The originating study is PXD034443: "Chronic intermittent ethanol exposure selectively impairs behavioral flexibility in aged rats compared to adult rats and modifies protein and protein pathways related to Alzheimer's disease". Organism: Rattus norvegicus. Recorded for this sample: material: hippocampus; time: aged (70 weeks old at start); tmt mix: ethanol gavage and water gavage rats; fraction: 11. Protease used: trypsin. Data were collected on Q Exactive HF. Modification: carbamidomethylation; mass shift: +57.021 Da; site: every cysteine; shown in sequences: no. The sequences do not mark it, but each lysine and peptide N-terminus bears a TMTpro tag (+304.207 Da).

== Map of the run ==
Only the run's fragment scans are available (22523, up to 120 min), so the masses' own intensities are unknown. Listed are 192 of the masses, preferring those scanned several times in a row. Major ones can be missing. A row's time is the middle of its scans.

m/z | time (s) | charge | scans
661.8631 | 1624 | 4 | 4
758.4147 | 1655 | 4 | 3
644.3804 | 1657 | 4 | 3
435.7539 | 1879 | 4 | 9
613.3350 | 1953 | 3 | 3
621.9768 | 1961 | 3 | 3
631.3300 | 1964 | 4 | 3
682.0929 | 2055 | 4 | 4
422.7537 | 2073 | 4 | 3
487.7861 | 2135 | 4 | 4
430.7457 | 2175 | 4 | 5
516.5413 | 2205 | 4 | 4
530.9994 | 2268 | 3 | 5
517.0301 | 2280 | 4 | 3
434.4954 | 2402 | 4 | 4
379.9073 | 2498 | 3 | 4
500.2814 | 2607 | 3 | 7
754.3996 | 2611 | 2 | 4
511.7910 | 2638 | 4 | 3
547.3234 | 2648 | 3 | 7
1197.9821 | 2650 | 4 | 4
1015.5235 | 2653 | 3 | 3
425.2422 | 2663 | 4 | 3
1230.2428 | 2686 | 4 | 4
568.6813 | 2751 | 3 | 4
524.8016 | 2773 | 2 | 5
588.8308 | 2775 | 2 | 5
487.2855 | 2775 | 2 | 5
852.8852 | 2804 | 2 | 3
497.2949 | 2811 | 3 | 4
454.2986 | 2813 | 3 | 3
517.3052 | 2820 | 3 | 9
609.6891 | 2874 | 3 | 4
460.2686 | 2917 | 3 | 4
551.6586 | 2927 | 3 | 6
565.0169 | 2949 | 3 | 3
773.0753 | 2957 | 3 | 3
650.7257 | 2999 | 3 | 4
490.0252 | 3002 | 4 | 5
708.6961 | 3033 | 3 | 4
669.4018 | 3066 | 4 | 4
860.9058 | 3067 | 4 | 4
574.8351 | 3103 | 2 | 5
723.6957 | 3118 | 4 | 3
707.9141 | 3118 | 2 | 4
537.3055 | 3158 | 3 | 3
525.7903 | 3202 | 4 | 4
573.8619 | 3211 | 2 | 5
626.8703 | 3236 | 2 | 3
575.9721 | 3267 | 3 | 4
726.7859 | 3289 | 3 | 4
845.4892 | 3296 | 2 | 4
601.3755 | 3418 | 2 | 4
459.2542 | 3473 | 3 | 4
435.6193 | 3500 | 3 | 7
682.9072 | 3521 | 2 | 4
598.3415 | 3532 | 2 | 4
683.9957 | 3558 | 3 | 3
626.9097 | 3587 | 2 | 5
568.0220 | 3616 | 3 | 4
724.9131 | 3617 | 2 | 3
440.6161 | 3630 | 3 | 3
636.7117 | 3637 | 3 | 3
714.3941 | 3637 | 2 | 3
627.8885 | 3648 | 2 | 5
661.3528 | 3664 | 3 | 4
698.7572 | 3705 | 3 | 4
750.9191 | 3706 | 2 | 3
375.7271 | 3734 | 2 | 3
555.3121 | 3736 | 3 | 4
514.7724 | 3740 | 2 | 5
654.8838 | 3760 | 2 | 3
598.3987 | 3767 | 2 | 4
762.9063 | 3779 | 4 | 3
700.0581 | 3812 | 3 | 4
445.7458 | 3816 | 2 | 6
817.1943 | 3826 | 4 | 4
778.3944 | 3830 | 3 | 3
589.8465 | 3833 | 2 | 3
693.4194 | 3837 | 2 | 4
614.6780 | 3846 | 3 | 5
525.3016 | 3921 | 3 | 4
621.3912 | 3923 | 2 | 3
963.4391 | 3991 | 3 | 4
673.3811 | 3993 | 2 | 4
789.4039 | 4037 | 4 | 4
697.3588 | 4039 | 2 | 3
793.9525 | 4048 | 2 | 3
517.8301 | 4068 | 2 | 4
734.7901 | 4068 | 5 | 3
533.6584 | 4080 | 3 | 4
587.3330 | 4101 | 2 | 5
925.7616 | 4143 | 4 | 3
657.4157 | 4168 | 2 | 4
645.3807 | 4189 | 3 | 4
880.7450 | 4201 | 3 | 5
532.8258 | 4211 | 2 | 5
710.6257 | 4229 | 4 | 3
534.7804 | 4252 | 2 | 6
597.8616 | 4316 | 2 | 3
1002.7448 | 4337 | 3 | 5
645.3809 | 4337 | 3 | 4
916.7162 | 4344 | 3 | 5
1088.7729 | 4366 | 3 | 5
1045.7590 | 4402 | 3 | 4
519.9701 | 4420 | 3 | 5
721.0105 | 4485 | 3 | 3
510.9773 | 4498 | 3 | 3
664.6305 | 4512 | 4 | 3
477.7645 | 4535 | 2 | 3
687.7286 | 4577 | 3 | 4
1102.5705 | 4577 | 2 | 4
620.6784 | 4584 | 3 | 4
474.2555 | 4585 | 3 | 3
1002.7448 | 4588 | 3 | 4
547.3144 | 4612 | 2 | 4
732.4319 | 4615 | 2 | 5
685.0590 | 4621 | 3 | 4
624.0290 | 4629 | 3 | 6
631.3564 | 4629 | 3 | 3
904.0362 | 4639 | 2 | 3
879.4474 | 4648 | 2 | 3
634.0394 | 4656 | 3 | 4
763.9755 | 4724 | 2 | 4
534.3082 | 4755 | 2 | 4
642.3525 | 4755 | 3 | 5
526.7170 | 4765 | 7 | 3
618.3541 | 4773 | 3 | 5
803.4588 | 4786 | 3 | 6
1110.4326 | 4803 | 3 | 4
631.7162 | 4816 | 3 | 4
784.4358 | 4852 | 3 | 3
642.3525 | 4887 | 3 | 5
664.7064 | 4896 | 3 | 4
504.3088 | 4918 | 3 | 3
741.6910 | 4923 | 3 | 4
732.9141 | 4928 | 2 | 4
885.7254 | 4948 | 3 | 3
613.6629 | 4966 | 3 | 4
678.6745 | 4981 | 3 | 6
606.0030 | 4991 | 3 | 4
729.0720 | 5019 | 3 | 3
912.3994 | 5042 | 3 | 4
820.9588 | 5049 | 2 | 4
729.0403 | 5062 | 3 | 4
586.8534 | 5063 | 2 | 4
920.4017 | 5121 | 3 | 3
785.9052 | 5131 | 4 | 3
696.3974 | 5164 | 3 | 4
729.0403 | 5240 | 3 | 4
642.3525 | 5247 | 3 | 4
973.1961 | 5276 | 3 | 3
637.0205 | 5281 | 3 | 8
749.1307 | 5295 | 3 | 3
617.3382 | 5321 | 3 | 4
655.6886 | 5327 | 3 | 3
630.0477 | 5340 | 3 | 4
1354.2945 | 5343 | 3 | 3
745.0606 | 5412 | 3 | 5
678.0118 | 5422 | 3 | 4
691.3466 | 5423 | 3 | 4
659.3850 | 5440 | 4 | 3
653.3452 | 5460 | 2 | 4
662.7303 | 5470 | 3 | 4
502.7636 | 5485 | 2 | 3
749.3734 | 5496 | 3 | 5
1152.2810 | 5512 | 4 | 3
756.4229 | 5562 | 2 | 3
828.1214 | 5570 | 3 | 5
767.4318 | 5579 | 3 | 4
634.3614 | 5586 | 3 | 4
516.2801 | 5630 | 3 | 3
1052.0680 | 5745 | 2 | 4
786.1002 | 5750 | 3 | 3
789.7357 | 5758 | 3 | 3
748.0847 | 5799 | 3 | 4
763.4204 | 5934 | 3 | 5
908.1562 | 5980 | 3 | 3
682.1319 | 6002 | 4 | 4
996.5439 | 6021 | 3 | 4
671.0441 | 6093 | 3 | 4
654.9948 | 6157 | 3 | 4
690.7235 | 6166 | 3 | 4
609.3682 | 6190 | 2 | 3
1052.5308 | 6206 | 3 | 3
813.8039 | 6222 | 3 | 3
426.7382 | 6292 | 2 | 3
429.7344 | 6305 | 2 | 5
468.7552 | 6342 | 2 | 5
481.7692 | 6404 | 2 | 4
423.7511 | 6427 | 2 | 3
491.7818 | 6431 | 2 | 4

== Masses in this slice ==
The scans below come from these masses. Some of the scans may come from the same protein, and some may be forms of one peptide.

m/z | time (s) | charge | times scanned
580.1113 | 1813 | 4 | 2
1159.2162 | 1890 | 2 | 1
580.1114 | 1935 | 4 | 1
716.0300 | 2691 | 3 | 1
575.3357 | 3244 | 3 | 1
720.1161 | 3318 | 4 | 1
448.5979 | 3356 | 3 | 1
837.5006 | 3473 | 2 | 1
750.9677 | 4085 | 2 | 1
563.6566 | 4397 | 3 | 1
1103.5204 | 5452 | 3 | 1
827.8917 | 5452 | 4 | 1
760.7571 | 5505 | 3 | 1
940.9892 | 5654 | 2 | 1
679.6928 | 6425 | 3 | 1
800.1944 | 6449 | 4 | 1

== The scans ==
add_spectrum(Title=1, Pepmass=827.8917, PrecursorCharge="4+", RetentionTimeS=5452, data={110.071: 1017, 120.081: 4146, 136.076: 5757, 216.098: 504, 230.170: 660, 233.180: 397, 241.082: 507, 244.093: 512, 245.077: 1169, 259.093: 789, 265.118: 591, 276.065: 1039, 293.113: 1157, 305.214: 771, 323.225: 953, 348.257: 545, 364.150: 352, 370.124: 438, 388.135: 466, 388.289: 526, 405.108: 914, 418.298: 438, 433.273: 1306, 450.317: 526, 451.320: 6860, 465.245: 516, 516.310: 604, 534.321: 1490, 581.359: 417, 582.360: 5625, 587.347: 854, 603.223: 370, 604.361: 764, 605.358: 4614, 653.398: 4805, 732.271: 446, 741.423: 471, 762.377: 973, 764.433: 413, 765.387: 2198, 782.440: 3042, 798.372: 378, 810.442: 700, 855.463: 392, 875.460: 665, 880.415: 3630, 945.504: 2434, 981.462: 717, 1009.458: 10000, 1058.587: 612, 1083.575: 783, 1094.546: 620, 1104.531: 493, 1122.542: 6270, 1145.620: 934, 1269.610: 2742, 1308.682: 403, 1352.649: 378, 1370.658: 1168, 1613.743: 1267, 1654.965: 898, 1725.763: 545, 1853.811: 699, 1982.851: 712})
Fragment annotation: y1+ +K 451.320 | y2+ +M 582.360 | y3+ +A 653.398 | y4+ +E 782.440 | y5+ +Y 945.504 | y6+ +L 1058.587 | y7+ +S 1145.620 | y8+ +Y 1308.682 | b1+ +Q 433.273 | b2+ +T 534.321 | b3+ +A 605.358 | b4+ +C 765.387 | b5+ +D 880.415 | b6+ +E 1009.458 | b7+ +L 1122.542 | b8+ +F 1269.610 | b9+ +T 1370.658 | b11+ +NE 1613.743 | y4-H2O+ 764.433 | b2-H2O+ 516.310 | b3-H2O+ 587.347 | b7-H2O+ 1104.531 | b9-H2O+ 1352.649 | b12-NH3+ 1725.763 | b13-H2O+ 1853.811 | b14-H2O+ 1982.851 | a6+ 981.462 | a7+ 1094.546 | internal-TN 216.098 | internal-EE-H2O 241.082 | internal-NE 244.093 | internal-DE 245.077 | internal-EE 259.093 | internal-EY-CO 265.118 | internal-CD 276.065 | internal-EY 293.113 | internal-YEA 364.150 | internal-EEE-H2O 370.124 | internal-EEE 388.135 | internal-CDE 405.108 | imm F 120.081 | imm Y 136.076 | whole tag 305.214
Candidates, best first:
1. QTACDELFTNEEEEYSLYEAMK (99%)

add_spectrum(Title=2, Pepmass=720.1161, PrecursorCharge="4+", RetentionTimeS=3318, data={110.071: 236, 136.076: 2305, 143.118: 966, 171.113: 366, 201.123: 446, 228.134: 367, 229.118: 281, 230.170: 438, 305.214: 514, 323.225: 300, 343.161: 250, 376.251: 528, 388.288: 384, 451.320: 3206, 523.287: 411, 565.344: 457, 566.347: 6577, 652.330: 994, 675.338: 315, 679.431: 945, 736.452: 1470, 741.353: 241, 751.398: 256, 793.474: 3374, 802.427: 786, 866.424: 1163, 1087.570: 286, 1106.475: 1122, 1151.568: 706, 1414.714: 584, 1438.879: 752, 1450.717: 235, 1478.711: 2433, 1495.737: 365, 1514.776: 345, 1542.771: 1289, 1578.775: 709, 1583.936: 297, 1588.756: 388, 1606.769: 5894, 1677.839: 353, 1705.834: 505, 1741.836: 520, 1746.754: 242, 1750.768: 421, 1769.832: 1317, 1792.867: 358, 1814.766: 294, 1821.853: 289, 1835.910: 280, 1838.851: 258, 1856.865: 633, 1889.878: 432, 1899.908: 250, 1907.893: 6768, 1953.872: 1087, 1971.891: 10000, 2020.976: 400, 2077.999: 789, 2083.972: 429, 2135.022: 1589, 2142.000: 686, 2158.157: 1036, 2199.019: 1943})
Fragment annotation: y1+ +K 451.320 | y2+ +D 566.347 | y3+ +L 679.431 | y4+ +G 736.452 | y5+ +G 793.474 | b1+ +A 376.251 | b2+ +M(ox) 523.287 | b3+ +E 652.330 | b4+ +V 751.398 | b5+ +D 866.424 | b7+ +ER 1151.568 | b9++ +PT 675.338 | b10+ +E 1478.711 | b11+ +Q 1606.769 | b12+ +Y 1769.832 | b13+ +S 1856.865 | b14+ +D 1971.891 | b16+ +IG 2142.000 | b17+ +G 2199.019 | b5-CH4SO+ 802.427 | b7-CH4SO+ 1087.570 | b10-CH4SO+ 1414.714 | b11-CH4SO+ 1542.771 | b11-H2O+ 1588.756 | b12-CH4SO+ 1705.834 | b13-CH4SO+ 1792.867 | b13-H2O+ 1838.851 | b14-CH4SO+ 1907.893 | b14-H2O+ 1953.872 | b15-CH4SO+ 2020.976 | b16-CH4SO+ 2077.999 | b17-CH4SO+ 2135.022 | a10+ 1450.717 | a11+ 1578.775 | a12+ 1741.836 | internal-IG-CO 143.118 | internal-IG 171.113 | internal-EV-CO 201.123 | internal-IGG 228.134 | internal-EV 229.118 | internal-DIGG 343.161 | imm Y 136.076 | whole tag 305.214
Candidates, best first:
1. AM(ox)EVDERPTEQYSDIGGLDK (99%)

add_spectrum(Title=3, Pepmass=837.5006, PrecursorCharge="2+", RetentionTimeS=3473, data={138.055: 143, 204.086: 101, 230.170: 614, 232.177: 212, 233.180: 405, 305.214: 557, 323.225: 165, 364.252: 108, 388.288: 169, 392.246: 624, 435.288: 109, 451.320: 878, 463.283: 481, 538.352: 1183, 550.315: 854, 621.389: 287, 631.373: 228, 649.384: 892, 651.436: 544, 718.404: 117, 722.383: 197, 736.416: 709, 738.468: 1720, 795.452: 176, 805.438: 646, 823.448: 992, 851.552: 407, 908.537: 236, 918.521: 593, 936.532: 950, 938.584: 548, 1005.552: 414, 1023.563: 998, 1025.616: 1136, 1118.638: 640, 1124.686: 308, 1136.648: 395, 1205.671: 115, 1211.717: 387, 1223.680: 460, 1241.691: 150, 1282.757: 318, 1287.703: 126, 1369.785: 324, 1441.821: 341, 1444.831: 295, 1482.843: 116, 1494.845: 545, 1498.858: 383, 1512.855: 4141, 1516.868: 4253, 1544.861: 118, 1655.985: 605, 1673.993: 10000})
Fragment annotation: y1+ +K 451.320 | y2+ +S 538.352 | y3+ +L 651.436 | y4+ +S 738.468 | y5+ +I 851.552 | y6+ +S 938.584 | y7+ +S 1025.616 | y8+ +V 1124.686 | y9+ +S 1211.717 | y10+ +A 1282.757 | b1+ +S 392.246 | b2+ +A 463.283 | b3+ +S 550.315 | b4+ +V 649.384 | b5+ +S 736.416 | b6+ +S 823.448 | b7+ +I 936.532 | b8+ +S 1023.563 | b9+ +L 1136.648 | b10+ +S 1223.680 | b4-H2O+ 631.373 | b5-H2O+ 718.404 | b6-H2O+ 805.438 | b7-H2O+ 918.521 | b8-H2O+ 1005.552 | b9-H2O+ 1118.638 | b10-H2O+ 1205.671 | a1+ 364.252 | a2+ 435.288 | a4+ 621.389 | a6+ 795.452 | a7+ 908.537 | prec+ 1673.993 | whole tag 305.214
Candidates, best first:
1. SASVSSISLSK (99%)

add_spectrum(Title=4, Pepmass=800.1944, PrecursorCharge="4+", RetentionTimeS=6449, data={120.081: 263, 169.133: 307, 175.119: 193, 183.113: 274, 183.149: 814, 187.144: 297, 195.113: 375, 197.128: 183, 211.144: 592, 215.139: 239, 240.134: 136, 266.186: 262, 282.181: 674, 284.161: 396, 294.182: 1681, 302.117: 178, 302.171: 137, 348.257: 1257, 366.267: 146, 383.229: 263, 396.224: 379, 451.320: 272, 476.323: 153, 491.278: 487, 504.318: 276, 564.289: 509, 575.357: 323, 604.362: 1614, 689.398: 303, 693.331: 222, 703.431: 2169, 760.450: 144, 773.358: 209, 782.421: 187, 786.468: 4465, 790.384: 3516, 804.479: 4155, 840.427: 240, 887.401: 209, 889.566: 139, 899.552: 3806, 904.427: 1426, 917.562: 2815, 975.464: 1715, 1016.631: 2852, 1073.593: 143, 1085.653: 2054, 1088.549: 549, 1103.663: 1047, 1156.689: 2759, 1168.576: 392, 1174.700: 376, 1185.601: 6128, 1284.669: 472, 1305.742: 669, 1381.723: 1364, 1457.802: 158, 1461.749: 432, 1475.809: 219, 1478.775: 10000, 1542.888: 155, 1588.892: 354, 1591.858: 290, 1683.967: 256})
Fragment annotation: y1+ +R 175.119 | y4+ +NQF 564.289 | y5+ +E 693.331 | y6+ +P 790.384 | y7+ +N 904.427 | y8+ +A 975.464 | y9+ +L 1088.549 | y10+ +P 1185.601 | y11+ +V 1284.669 | y12+ +P 1381.723 | y13+ +P 1478.775 | y14+ +I 1591.858 | b2+ +DA 491.278 | b3+ +I 604.362 | b4+ +V 703.431 | b5+ +T 804.479 | b6+ +I 917.562 | b7+ +V 1016.631 | b8+ +S 1103.663 | b9+ +A 1174.700 | b10+ +M 1305.742 | y6-NH3+ 773.358 | y7-NH3+ 887.401 | y10-NH3+ 1168.576 | y13-NH3+ 1461.749 | b5-H2O+ 786.468 | b6-H2O+ 899.552 | b8-H2O+ 1085.653 | b9-H2O+ 1156.689 | b12-H2O+ 1475.809 | b13-H2O+ 1588.892 | a6+ 889.566 | internal-PV-CO 169.133 | internal-IP-CO 183.149 | internal-TI-CO 187.144 | internal-PP 195.113 | internal-PV 197.128 | internal-IP 211.144 | internal-TI 215.139 | internal-PLA 282.181 | internal-STI-H2O 284.161 | internal-PPV 294.182 | internal-STI 302.171 | internal-PLAN 396.224 | internal-PPVPL 504.318 | internal-PPVPLA 575.357 | imm F 120.081
Candidates, best first:
1. DAIVTIVSAMSTIIPPVPLANPENQFR (99%)

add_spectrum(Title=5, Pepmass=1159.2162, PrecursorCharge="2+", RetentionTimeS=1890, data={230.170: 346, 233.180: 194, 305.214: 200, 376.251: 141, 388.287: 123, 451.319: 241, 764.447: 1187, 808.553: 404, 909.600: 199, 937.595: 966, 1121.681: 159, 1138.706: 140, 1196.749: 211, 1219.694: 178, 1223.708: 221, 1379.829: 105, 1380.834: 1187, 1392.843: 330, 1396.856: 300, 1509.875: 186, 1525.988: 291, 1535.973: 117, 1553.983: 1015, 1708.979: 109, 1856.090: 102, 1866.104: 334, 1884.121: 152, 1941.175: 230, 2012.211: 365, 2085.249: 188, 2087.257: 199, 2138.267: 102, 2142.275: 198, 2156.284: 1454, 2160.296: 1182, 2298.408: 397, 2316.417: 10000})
Fragment annotation: y1+ +K 451.319 | y4+ +PSE 764.447 | y5+ +K 1196.749 | y7+ +PS 1380.834 | y8+ +E 1509.875 | b1+ +A 376.251 | b2+ +K 808.553 | b3+ +E 937.595 | b5+ +PS 1121.681 | b6+ +K 1553.983 | b6-H2O+ 1535.973 | a3+ 909.600 | a6+ 1525.988 | whole tag 305.214
Candidates, best first:
1. AKEPSKPSEK (99%)

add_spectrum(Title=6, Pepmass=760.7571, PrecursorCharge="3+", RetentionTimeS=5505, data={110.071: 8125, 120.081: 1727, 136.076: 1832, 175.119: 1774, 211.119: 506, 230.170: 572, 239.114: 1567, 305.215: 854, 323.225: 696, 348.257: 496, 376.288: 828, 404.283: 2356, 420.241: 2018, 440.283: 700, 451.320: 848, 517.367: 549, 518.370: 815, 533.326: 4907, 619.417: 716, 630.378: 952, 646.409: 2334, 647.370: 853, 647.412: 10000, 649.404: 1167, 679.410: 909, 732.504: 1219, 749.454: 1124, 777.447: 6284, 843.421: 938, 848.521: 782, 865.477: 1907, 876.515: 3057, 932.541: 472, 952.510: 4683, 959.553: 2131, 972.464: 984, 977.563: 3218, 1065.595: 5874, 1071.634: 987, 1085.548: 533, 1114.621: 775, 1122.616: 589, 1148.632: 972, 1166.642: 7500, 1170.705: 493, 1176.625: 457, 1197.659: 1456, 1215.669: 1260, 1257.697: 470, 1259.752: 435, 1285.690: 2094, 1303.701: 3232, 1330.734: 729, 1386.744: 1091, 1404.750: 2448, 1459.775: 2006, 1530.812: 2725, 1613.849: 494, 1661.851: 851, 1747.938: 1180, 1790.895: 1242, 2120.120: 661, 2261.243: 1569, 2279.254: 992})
Fragment annotation: y1+ +R 175.119 | y5+ 649.404 | y7+ +SE 865.477 | y8+ +S 952.510 | y9+ +L 1065.595 | y10+ +T 1166.642 | y11+ +H 1303.701 | y12+ +T 1404.750 | y15+ +PFV 1747.938 | b1+ +D 420.241 | b2+ +L 533.326 | b3+ +P 630.378 | b4+ +F 777.447 | b5+ +V 876.515 | b6+ +T 977.563 | b7+ +H 1114.621 | b8+ +T 1215.669 | y10-H2O+ 1148.632 | y11-H2O+ 1285.690 | y12-H2O+ 1386.744 | b6-H2O+ 959.553 | b8-H2O+ 1197.659 | b12-H2O+ 1613.849 | a4+ 749.454 | a5+ 848.521 | internal-TH-CO 211.119 | internal-TH 239.114 | imm H 110.071 | imm F 120.081 | whole tag 305.215
Candidates, best first:
1. DLPFVTHTLSSEFTILR (99%)

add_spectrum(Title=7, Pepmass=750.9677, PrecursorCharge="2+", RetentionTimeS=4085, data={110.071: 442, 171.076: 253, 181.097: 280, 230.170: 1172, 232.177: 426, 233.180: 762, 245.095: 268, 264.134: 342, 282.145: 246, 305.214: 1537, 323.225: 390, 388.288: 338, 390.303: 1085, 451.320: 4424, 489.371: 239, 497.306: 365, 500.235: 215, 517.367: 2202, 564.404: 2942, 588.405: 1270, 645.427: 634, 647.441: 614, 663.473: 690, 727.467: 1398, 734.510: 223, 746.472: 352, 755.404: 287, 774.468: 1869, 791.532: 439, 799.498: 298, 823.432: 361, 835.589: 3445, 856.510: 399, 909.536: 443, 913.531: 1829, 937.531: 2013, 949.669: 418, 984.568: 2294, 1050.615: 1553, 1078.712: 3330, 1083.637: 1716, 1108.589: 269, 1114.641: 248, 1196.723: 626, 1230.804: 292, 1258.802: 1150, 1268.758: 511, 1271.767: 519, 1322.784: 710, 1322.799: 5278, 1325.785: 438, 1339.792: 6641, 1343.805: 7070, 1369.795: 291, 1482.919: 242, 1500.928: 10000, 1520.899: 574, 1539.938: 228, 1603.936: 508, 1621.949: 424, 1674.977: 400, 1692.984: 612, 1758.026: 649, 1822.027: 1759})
Fragment annotation: y1+ +K 451.320 | y2+ +L 564.404 | y3+ +Y 727.467 | y4+ +E 856.510 | y5+ +G 913.531 | y6+ +A 984.568 | y7+ +V 1083.637 | b2+ +LV 517.367 | b3+ +A 588.405 | b4+ +G 645.427 | b5+ +E 774.468 | b6+ +Y 937.531 | b7+ +L 1050.615 | a1+ 390.303 | a2+ 489.371 | a5+ 746.472 | a6+ 909.536 | prec+ 1500.928 | whole tag 305.214
Candidates, best first:
1. LVAGEYLK (99%)

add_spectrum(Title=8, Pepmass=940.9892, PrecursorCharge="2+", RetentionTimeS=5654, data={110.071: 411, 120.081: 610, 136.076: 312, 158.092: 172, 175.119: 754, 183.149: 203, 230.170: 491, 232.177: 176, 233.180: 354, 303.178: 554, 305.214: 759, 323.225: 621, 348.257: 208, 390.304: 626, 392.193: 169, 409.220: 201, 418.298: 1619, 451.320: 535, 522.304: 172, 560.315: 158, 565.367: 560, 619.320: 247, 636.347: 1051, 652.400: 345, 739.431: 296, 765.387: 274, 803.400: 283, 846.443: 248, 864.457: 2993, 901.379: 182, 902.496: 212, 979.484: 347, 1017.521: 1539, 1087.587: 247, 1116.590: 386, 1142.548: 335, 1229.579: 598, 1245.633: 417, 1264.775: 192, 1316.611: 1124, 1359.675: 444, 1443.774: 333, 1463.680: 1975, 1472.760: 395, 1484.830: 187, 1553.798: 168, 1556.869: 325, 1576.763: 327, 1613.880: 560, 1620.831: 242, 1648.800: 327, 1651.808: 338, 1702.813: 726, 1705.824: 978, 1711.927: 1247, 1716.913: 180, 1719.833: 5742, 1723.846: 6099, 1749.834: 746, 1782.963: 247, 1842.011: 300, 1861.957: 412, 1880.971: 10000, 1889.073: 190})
Fragment annotation: y1+ +R 175.119 | y3+ +FS 409.220 | y4+ +I 522.304 | y5+ +N 636.347 | y6+ +E 765.387 | y7+ +V 864.457 | y8+ +D 979.484 | y9+ +Y 1142.548 | y10+ +S 1229.579 | y11+ +S 1316.611 | y12+ +F 1463.680 | b1+ +L 418.298 | b2+ +F 565.367 | b3+ +S 652.400 | b4+ +S 739.431 | b5+ +Y 902.496 | b6+ +D 1017.521 | b7+ +V 1116.590 | b8+ +E 1245.633 | b9+ +N 1359.675 | b10+ +I 1472.760 | y1-NH3+ 158.092 | y3-NH3+ 392.193 | y5-NH3+ 619.320 | y7-H2O+ 846.443 | a1+ 390.304 | prec+ 1880.971 | imm F 120.081 | imm Y 136.076 | whole tag 305.214
Candidates, best first:
1. LFSSYDVENIFSR (99%)

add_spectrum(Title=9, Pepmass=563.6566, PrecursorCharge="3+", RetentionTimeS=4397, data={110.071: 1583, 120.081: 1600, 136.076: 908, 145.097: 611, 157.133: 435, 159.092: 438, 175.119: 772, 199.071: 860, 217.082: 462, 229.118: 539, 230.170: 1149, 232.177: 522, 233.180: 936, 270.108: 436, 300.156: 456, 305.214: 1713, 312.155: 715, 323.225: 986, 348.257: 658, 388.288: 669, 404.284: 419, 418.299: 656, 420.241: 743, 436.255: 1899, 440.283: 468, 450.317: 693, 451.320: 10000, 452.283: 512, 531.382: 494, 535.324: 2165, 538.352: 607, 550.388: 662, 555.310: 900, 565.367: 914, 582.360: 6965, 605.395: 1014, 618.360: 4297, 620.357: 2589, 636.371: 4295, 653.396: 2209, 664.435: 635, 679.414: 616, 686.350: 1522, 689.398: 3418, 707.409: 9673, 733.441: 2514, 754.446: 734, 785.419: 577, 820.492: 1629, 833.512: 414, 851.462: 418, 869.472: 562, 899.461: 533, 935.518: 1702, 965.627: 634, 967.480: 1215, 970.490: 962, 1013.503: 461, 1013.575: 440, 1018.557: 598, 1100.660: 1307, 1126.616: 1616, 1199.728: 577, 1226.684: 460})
Fragment annotation: y1+ +K 451.320 | y2+ +M 582.360 | y3+ +A 653.396 | y4+ +T 754.446 | y5+ +D 869.472 | b1+ +M 436.255 | b2+ +V 535.324 | b3+ +T 636.371 | b4+ +A 707.409 | b5+ +L 820.492 | b6+ +D 935.518 | y5-H2O+ 851.462 | b3-H2O+ 618.360 | b4-H2O+ 689.398 | b7-H2O+ 1018.557 | a4+ 679.414 | internal-DT-H2O 199.071 | internal-DT 217.082 | internal-LD 229.118 | internal-ALD 300.156 | whole tag 305.214
Candidates, best first:
1. MVTALDTAMK (99%)

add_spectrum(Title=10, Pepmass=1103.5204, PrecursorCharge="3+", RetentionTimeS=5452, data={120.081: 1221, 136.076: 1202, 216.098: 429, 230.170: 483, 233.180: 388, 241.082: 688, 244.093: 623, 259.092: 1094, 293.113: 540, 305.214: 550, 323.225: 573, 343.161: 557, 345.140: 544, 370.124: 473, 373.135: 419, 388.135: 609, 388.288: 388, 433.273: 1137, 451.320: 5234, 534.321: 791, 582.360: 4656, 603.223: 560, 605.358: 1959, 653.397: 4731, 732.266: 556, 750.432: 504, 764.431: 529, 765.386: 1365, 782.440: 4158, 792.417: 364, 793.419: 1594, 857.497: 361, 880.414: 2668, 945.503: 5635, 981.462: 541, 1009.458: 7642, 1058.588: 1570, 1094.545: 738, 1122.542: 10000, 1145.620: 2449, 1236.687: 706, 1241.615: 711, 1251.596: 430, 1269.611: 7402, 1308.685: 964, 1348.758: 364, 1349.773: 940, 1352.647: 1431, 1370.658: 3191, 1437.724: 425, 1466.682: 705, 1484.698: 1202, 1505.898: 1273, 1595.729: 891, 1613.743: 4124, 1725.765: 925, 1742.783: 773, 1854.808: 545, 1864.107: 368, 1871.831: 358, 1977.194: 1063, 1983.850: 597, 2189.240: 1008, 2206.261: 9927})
Same neutral mass as scan 1, in a different charge state and at about the same time. Shared peaks include scan 1's y1+, y2+, y3+, y4+, y5+, y6+, y7+ and y8+.
Fragment annotation: y1+ +K 451.320 | y2+ +M 582.360 | y3+ +A 653.397 | y4+ +E 782.440 | y5+ +Y 945.503 | y6+ +L 1058.588 | y7+ +S 1145.620 | y8+ +Y 1308.685 | y9+ +E 1437.724 | b1+ +Q 433.273 | b2+ +T 534.321 | b3+ +A 605.358 | b4+ +C 765.386 | b5+ +D 880.414 | b6+ +E 1009.458 | b7+ +L 1122.542 | b8+ +F 1269.611 | b9+ +T 1370.658 | b10+ +N 1484.698 | b11+ +E 1613.743 | b12+ +E 1742.783 | b13+ +E 1871.831 | y4-H2O+ 764.431 | b8-H2O+ 1251.596 | b9-H2O+ 1352.647 | b10-H2O+ 1466.682 | b11-H2O+ 1595.729 | b12-NH3+ 1725.765 | b13-NH3+ 1854.808 | b14-NH3+ 1983.850 | a6+ 981.462 | a7+ 1094.545 | a8+ 1241.615 | internal-TN 216.098 | internal-EE-H2O 241.082 | internal-NE 244.093 | internal-EE 259.092 | internal-EY 293.113 | internal-TNE 345.140 | internal-EEE-H2O 370.124 | internal-NEE 373.135 | internal-EEE 388.135 | imm F 120.081 | imm Y 136.076 | whole tag 305.214
Candidates, best first:
1. QTACDELFTNEEEEYSLYEAMK (99%)

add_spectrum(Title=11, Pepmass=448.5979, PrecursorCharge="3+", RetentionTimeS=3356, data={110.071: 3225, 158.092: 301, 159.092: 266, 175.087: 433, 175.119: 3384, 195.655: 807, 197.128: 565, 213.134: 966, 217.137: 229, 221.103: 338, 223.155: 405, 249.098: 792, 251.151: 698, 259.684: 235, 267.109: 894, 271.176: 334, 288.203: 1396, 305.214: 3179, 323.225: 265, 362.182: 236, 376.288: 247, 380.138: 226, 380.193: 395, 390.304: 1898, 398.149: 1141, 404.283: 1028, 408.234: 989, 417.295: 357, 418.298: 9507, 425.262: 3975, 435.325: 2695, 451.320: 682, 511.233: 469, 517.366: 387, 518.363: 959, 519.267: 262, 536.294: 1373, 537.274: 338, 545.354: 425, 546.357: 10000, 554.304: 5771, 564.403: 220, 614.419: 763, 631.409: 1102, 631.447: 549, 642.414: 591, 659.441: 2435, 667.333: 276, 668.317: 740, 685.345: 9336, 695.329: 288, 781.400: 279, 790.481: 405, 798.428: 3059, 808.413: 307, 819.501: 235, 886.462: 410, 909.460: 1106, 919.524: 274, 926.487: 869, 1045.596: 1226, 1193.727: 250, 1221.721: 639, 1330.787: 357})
Fragment annotation: y1+ +R 175.119 | y2+ +L 288.203 | y3+ +H 425.262 | y3++ 213.134 | y4+ +E 554.304 | y5+ +M 685.345 | y6+ +I 798.428 | y7+ +Q 926.487 | b1+ +L 418.298 | b2+ +Q 546.357 | b3+ +I 659.441 | b4+ +M 790.481 | b5+ +E 919.524 | y1-NH3+ 158.092 | y2-NH3+ 271.176 | y3-NH3+ 408.234 | y4-H2O+ 536.294 | y4-NH3+ 537.274 | y5-H2O+ 667.333 | y5-NH3+ 668.317 | y6-NH3+ 781.400 | y7-NH3+ 909.460 | b3-NH3+ 642.414 | a1+ 390.304 | a2+ 518.363 | a3+ 631.447 | internal-HL-CO 223.155 | internal-EH-H2O 249.098 | internal-HL 251.151 | internal-EH 267.109 | internal-EHL-H2O 362.182 | internal-MEH-H2O 380.138 | internal-EHL 380.193 | internal-MEH 398.149 | internal-IMEH 511.233 | imm H 110.071 | whole tag 305.214
Candidates, best first:
1. LQIMEHLR (99%)

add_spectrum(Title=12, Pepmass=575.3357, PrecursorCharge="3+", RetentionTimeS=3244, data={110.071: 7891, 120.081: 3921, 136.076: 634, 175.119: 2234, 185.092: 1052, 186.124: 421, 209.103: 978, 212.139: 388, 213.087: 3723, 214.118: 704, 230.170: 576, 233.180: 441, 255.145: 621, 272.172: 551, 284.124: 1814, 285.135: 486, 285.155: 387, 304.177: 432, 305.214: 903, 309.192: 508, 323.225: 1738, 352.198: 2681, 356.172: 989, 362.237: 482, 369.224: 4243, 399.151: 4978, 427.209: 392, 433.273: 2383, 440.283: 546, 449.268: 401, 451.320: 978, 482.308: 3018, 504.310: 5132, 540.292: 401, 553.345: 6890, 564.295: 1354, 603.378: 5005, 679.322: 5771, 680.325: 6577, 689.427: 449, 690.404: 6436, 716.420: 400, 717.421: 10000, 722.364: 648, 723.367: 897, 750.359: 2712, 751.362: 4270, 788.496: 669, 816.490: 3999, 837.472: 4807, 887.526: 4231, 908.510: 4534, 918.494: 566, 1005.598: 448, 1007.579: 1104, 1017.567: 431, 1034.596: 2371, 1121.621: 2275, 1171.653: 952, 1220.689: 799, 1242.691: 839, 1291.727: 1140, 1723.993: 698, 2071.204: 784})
Fragment annotation: y1+ +R 175.119 | y2+ +P 272.172 | y3+ +P 369.224 | y4+ +L 482.308 | y5+ +A 553.345 | y6+ +H 690.404 | y7+ +F 837.472 | y8+ +A 908.510 | y9+ +V 1007.579 | y10+ +N 1121.621 | y11+ +V 1220.689 | y12+ +A 1291.727 | b1+ +Q 433.273 | b2+ +A 504.310 | b3+ +V 603.378 | b4+ +N 717.421 | b5+ +V 816.490 | b6+ +A 887.526 | b7+ +F 1034.596 | b8+ +H 1171.653 | b9+ +A 1242.691 | y2-NH3+ 255.145 | y3-NH3+ 352.198 | b7-NH3+ 1017.567 | a4+ 689.427 | a5+ 788.496 | prec+ 1723.993 | internal-VN-CO 186.124 | internal-HA 209.103 | internal-VN 214.118 | internal-FH 285.135 | internal-AVN 285.155 | internal-AFH 356.172 | internal-AFHA 427.209 | imm H 110.071 | imm F 120.081 | whole tag 305.214
Candidates, best first:
1. QAVNVAFHALPPR (99%)

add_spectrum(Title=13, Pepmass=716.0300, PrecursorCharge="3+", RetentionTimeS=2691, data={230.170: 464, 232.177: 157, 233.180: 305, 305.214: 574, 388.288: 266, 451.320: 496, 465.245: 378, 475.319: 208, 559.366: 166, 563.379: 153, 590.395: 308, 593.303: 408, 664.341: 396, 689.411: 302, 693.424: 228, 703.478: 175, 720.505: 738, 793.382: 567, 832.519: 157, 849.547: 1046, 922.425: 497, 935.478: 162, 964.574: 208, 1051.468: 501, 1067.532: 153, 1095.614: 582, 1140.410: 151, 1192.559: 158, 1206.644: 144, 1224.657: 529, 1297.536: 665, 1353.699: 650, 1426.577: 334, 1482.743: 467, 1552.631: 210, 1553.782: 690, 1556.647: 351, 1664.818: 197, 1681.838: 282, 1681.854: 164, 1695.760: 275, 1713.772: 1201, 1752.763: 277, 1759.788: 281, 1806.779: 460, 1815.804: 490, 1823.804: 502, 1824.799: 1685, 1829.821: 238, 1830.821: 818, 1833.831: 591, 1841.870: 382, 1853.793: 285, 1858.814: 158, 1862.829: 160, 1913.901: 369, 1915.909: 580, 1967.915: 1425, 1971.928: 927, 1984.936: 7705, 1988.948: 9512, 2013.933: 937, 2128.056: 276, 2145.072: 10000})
Fragment annotation: y1+ +K 451.320 | y3+ +IR 720.505 | y4+ +E 849.547 | y5+ +D 964.574 | y6+ +M 1095.614 | y7+ +E 1224.657 | y8+ +E 1353.699 | y9+ +E 1482.743 | y10+ +A 1553.782 | y11+ +Q 1681.838 | b1+ +C 465.245 | b2+ +Q 593.303 | b3+ +A 664.341 | b4+ +E 793.382 | b5+ +E 922.425 | b6+ +E 1051.468 | b8+ +MD 1297.536 | b9+ +E 1426.577 | b11+ +IR 1695.760 | y2-NH3+ 590.395 | y3-NH3+ 703.478 | y4-NH3+ 832.519 | y7-H2O+ 1206.644 | y11-NH3+ 1664.818 | whole tag 305.214
Candidates, best first:
1. CQAEEEMDEIRK (99%)

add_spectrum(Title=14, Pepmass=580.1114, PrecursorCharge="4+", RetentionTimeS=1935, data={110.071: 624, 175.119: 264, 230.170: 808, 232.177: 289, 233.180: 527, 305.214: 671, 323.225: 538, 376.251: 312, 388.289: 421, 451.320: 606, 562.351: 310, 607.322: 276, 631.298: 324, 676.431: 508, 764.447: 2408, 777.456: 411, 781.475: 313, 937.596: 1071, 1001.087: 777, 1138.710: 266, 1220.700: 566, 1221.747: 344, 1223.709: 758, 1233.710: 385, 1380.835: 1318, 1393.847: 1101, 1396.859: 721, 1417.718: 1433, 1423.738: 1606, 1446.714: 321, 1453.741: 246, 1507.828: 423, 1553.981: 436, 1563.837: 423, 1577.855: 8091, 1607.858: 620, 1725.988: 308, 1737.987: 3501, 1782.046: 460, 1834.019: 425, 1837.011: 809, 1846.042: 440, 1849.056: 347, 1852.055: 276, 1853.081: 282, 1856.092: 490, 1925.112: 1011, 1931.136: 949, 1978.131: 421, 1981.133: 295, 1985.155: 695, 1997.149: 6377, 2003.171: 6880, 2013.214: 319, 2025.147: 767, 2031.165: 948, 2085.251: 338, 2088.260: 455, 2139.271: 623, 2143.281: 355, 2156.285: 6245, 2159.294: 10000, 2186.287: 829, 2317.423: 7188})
The same neutral mass as scan 5, at another charge. Recurring here: scan 5's b1+, b3+, b6+, y1+, y4+ and y7+.
Fragment annotation: y1+ +K 451.320 | y4+ +PSE 764.447 | y7+ +PSK 1380.835 | b1+ +A 376.251 | b3+ +KE 937.596 | b6+ +PSK 1553.981 | y2-H2O+ 562.351 | prec+ 2317.423 | whole tag 305.214
Candidates, best first:
1. AKEPSKPSEK (90%)

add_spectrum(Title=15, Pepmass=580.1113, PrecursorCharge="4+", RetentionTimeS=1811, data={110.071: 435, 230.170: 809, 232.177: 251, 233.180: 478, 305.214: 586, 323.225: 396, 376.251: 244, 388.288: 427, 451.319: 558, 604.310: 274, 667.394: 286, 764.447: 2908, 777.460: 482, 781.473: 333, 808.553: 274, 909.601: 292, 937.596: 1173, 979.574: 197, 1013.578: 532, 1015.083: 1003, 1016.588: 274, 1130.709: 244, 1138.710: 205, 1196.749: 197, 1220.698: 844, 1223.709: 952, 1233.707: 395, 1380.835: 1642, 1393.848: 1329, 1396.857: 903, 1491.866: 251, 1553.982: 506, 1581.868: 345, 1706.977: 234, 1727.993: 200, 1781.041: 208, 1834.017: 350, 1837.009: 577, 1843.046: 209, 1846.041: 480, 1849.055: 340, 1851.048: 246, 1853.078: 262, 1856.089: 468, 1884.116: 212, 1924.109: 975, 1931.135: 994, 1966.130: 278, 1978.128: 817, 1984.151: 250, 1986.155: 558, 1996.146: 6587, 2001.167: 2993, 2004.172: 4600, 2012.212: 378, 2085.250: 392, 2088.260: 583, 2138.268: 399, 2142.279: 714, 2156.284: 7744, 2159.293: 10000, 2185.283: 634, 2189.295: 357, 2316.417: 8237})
Same precursor as scan 14, but 2 min earlier. The peaks in common include that scan's b1+, b3+, b6+, y1+, y4+ and y7+.
Fragment annotation: y1+ +K 451.319 | y3+ +SE 667.394 | y4+ +P 764.447 | y5+ +K 1196.749 | y7+ +PS 1380.835 | b1+ +A 376.251 | b2+ +K 808.553 | b3+ +E 937.596 | b6+ +PSK 1553.982 | y8-H2O+ 1491.866 | a3+ 909.601 | whole tag 305.214
Candidates, best first:
1. AKEPSKPSEK (90%)

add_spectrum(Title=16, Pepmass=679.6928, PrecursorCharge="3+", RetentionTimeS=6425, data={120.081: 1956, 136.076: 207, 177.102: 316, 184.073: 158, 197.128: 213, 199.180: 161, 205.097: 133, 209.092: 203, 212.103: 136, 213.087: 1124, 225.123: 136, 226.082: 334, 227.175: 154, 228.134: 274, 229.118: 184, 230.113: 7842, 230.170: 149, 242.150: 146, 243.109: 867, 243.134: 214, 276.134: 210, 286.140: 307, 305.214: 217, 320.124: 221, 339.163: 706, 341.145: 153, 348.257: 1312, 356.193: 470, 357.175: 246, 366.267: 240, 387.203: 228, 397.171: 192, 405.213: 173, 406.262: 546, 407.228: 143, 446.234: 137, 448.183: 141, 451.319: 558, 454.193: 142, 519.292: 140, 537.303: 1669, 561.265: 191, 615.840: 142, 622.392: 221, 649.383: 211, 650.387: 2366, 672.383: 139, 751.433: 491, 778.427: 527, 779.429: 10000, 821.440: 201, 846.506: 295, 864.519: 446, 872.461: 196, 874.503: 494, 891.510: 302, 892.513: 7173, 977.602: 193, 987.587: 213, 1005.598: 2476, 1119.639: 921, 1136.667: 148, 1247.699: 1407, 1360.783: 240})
Fragment annotation: y2+ +PN 230.113 | b1+ +T 406.262 | b2+ +M 537.303 | b3+ +L 650.387 | b4+ +E 779.429 | b5+ +L 892.513 | b6+ +L 1005.598 | b7+ +N 1119.639 | b8+ +Q 1247.699 | b9+ +L 1360.783 | y2-H2O+ 212.103 | y2-NH3+ 213.087 | y3-NH3+ 341.145 | b2-H2O+ 519.292 | b5-H2O+ 874.503 | b6-H2O+ 987.587 | a3+ 622.392 | a4+ 751.433 | a5+ 864.519 | a6+ 977.602 | internal-GF-CO 177.102 | internal-LL-CO 199.180 | internal-GF 205.097 | internal-LE-H2O 225.123 | internal-LL 227.175 | internal-LN 228.134 | internal-LD 229.118 | internal-QL 242.150 | internal-NQ 243.109 | internal-LE 243.134 | internal-FQ 276.134 | internal-LDG 286.140 | internal-DGF 320.124 | internal-LNQ 356.193 | internal-QLD 357.175 | internal-DGFQ 448.183 | imm F 120.081 | whole tag 305.214
Candidates, best first:
1. TMLELLNQLDGFQPN (99%)

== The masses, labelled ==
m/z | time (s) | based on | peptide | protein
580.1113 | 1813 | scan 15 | AKEPSKPSEK | Nefh
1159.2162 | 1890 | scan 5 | AKEPSKPSEK | Nefh
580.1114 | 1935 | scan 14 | AKEPSKPSEK | Nefh
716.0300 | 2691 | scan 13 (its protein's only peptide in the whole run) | CQAEEEMDEIRK | Fkbp15 (rests on one peptide)
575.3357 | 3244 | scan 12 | QAVNVAFHALPPR | Cptp
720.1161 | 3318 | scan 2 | AM(ox)EVDERPTEQYSDIGGLDK | Psmc3
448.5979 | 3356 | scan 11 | LQIMEHLR | Cptp
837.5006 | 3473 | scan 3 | SASVSSISLSK | Sos1
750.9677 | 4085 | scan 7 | LVAGEYLK | Psd
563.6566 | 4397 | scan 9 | MVTALDTAMK | Bin3
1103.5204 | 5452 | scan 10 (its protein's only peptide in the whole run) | QTACDELFTNEEEEYSLYEAMK | Otulin (rests on one peptide)
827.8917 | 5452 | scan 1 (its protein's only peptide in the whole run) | QTACDELFTNEEEEYSLYEAMK | Otulin (rests on one peptide)
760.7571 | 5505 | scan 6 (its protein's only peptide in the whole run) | DLPFVTHTLSSEFTILR | Castor2 (rests on one peptide)
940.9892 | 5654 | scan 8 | LFSSYDVENIFSR | Sos1
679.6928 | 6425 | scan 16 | TMLELLNQLDGFQPN | Psmc3
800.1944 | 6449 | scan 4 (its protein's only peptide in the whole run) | DAIVTIVSAMSTIIPPVPLANPENQFR | Gnal (rests on one peptide)

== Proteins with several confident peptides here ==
- Scans 2 and 16: 2 peptides of 26S proteasome regulatory subunit 6A (Psmc3, Q63569). These scans cover residues 174-193 and 309-323 of its 439 residues.
- Scans 3 and 8: 2 peptides of Son of sevenless homolog 1 (Drosophila) (Sos1, A6H9Q3). These scans cover residues 236-248 and 1118-1128 of its 1319 residues.
- Scans 11 and 12: 2 peptides of Ceramide-1-phosphate transfer protein (Cptp, Q5XIS2). These scans cover residues 61-68 and 158-170 of its 216 residues.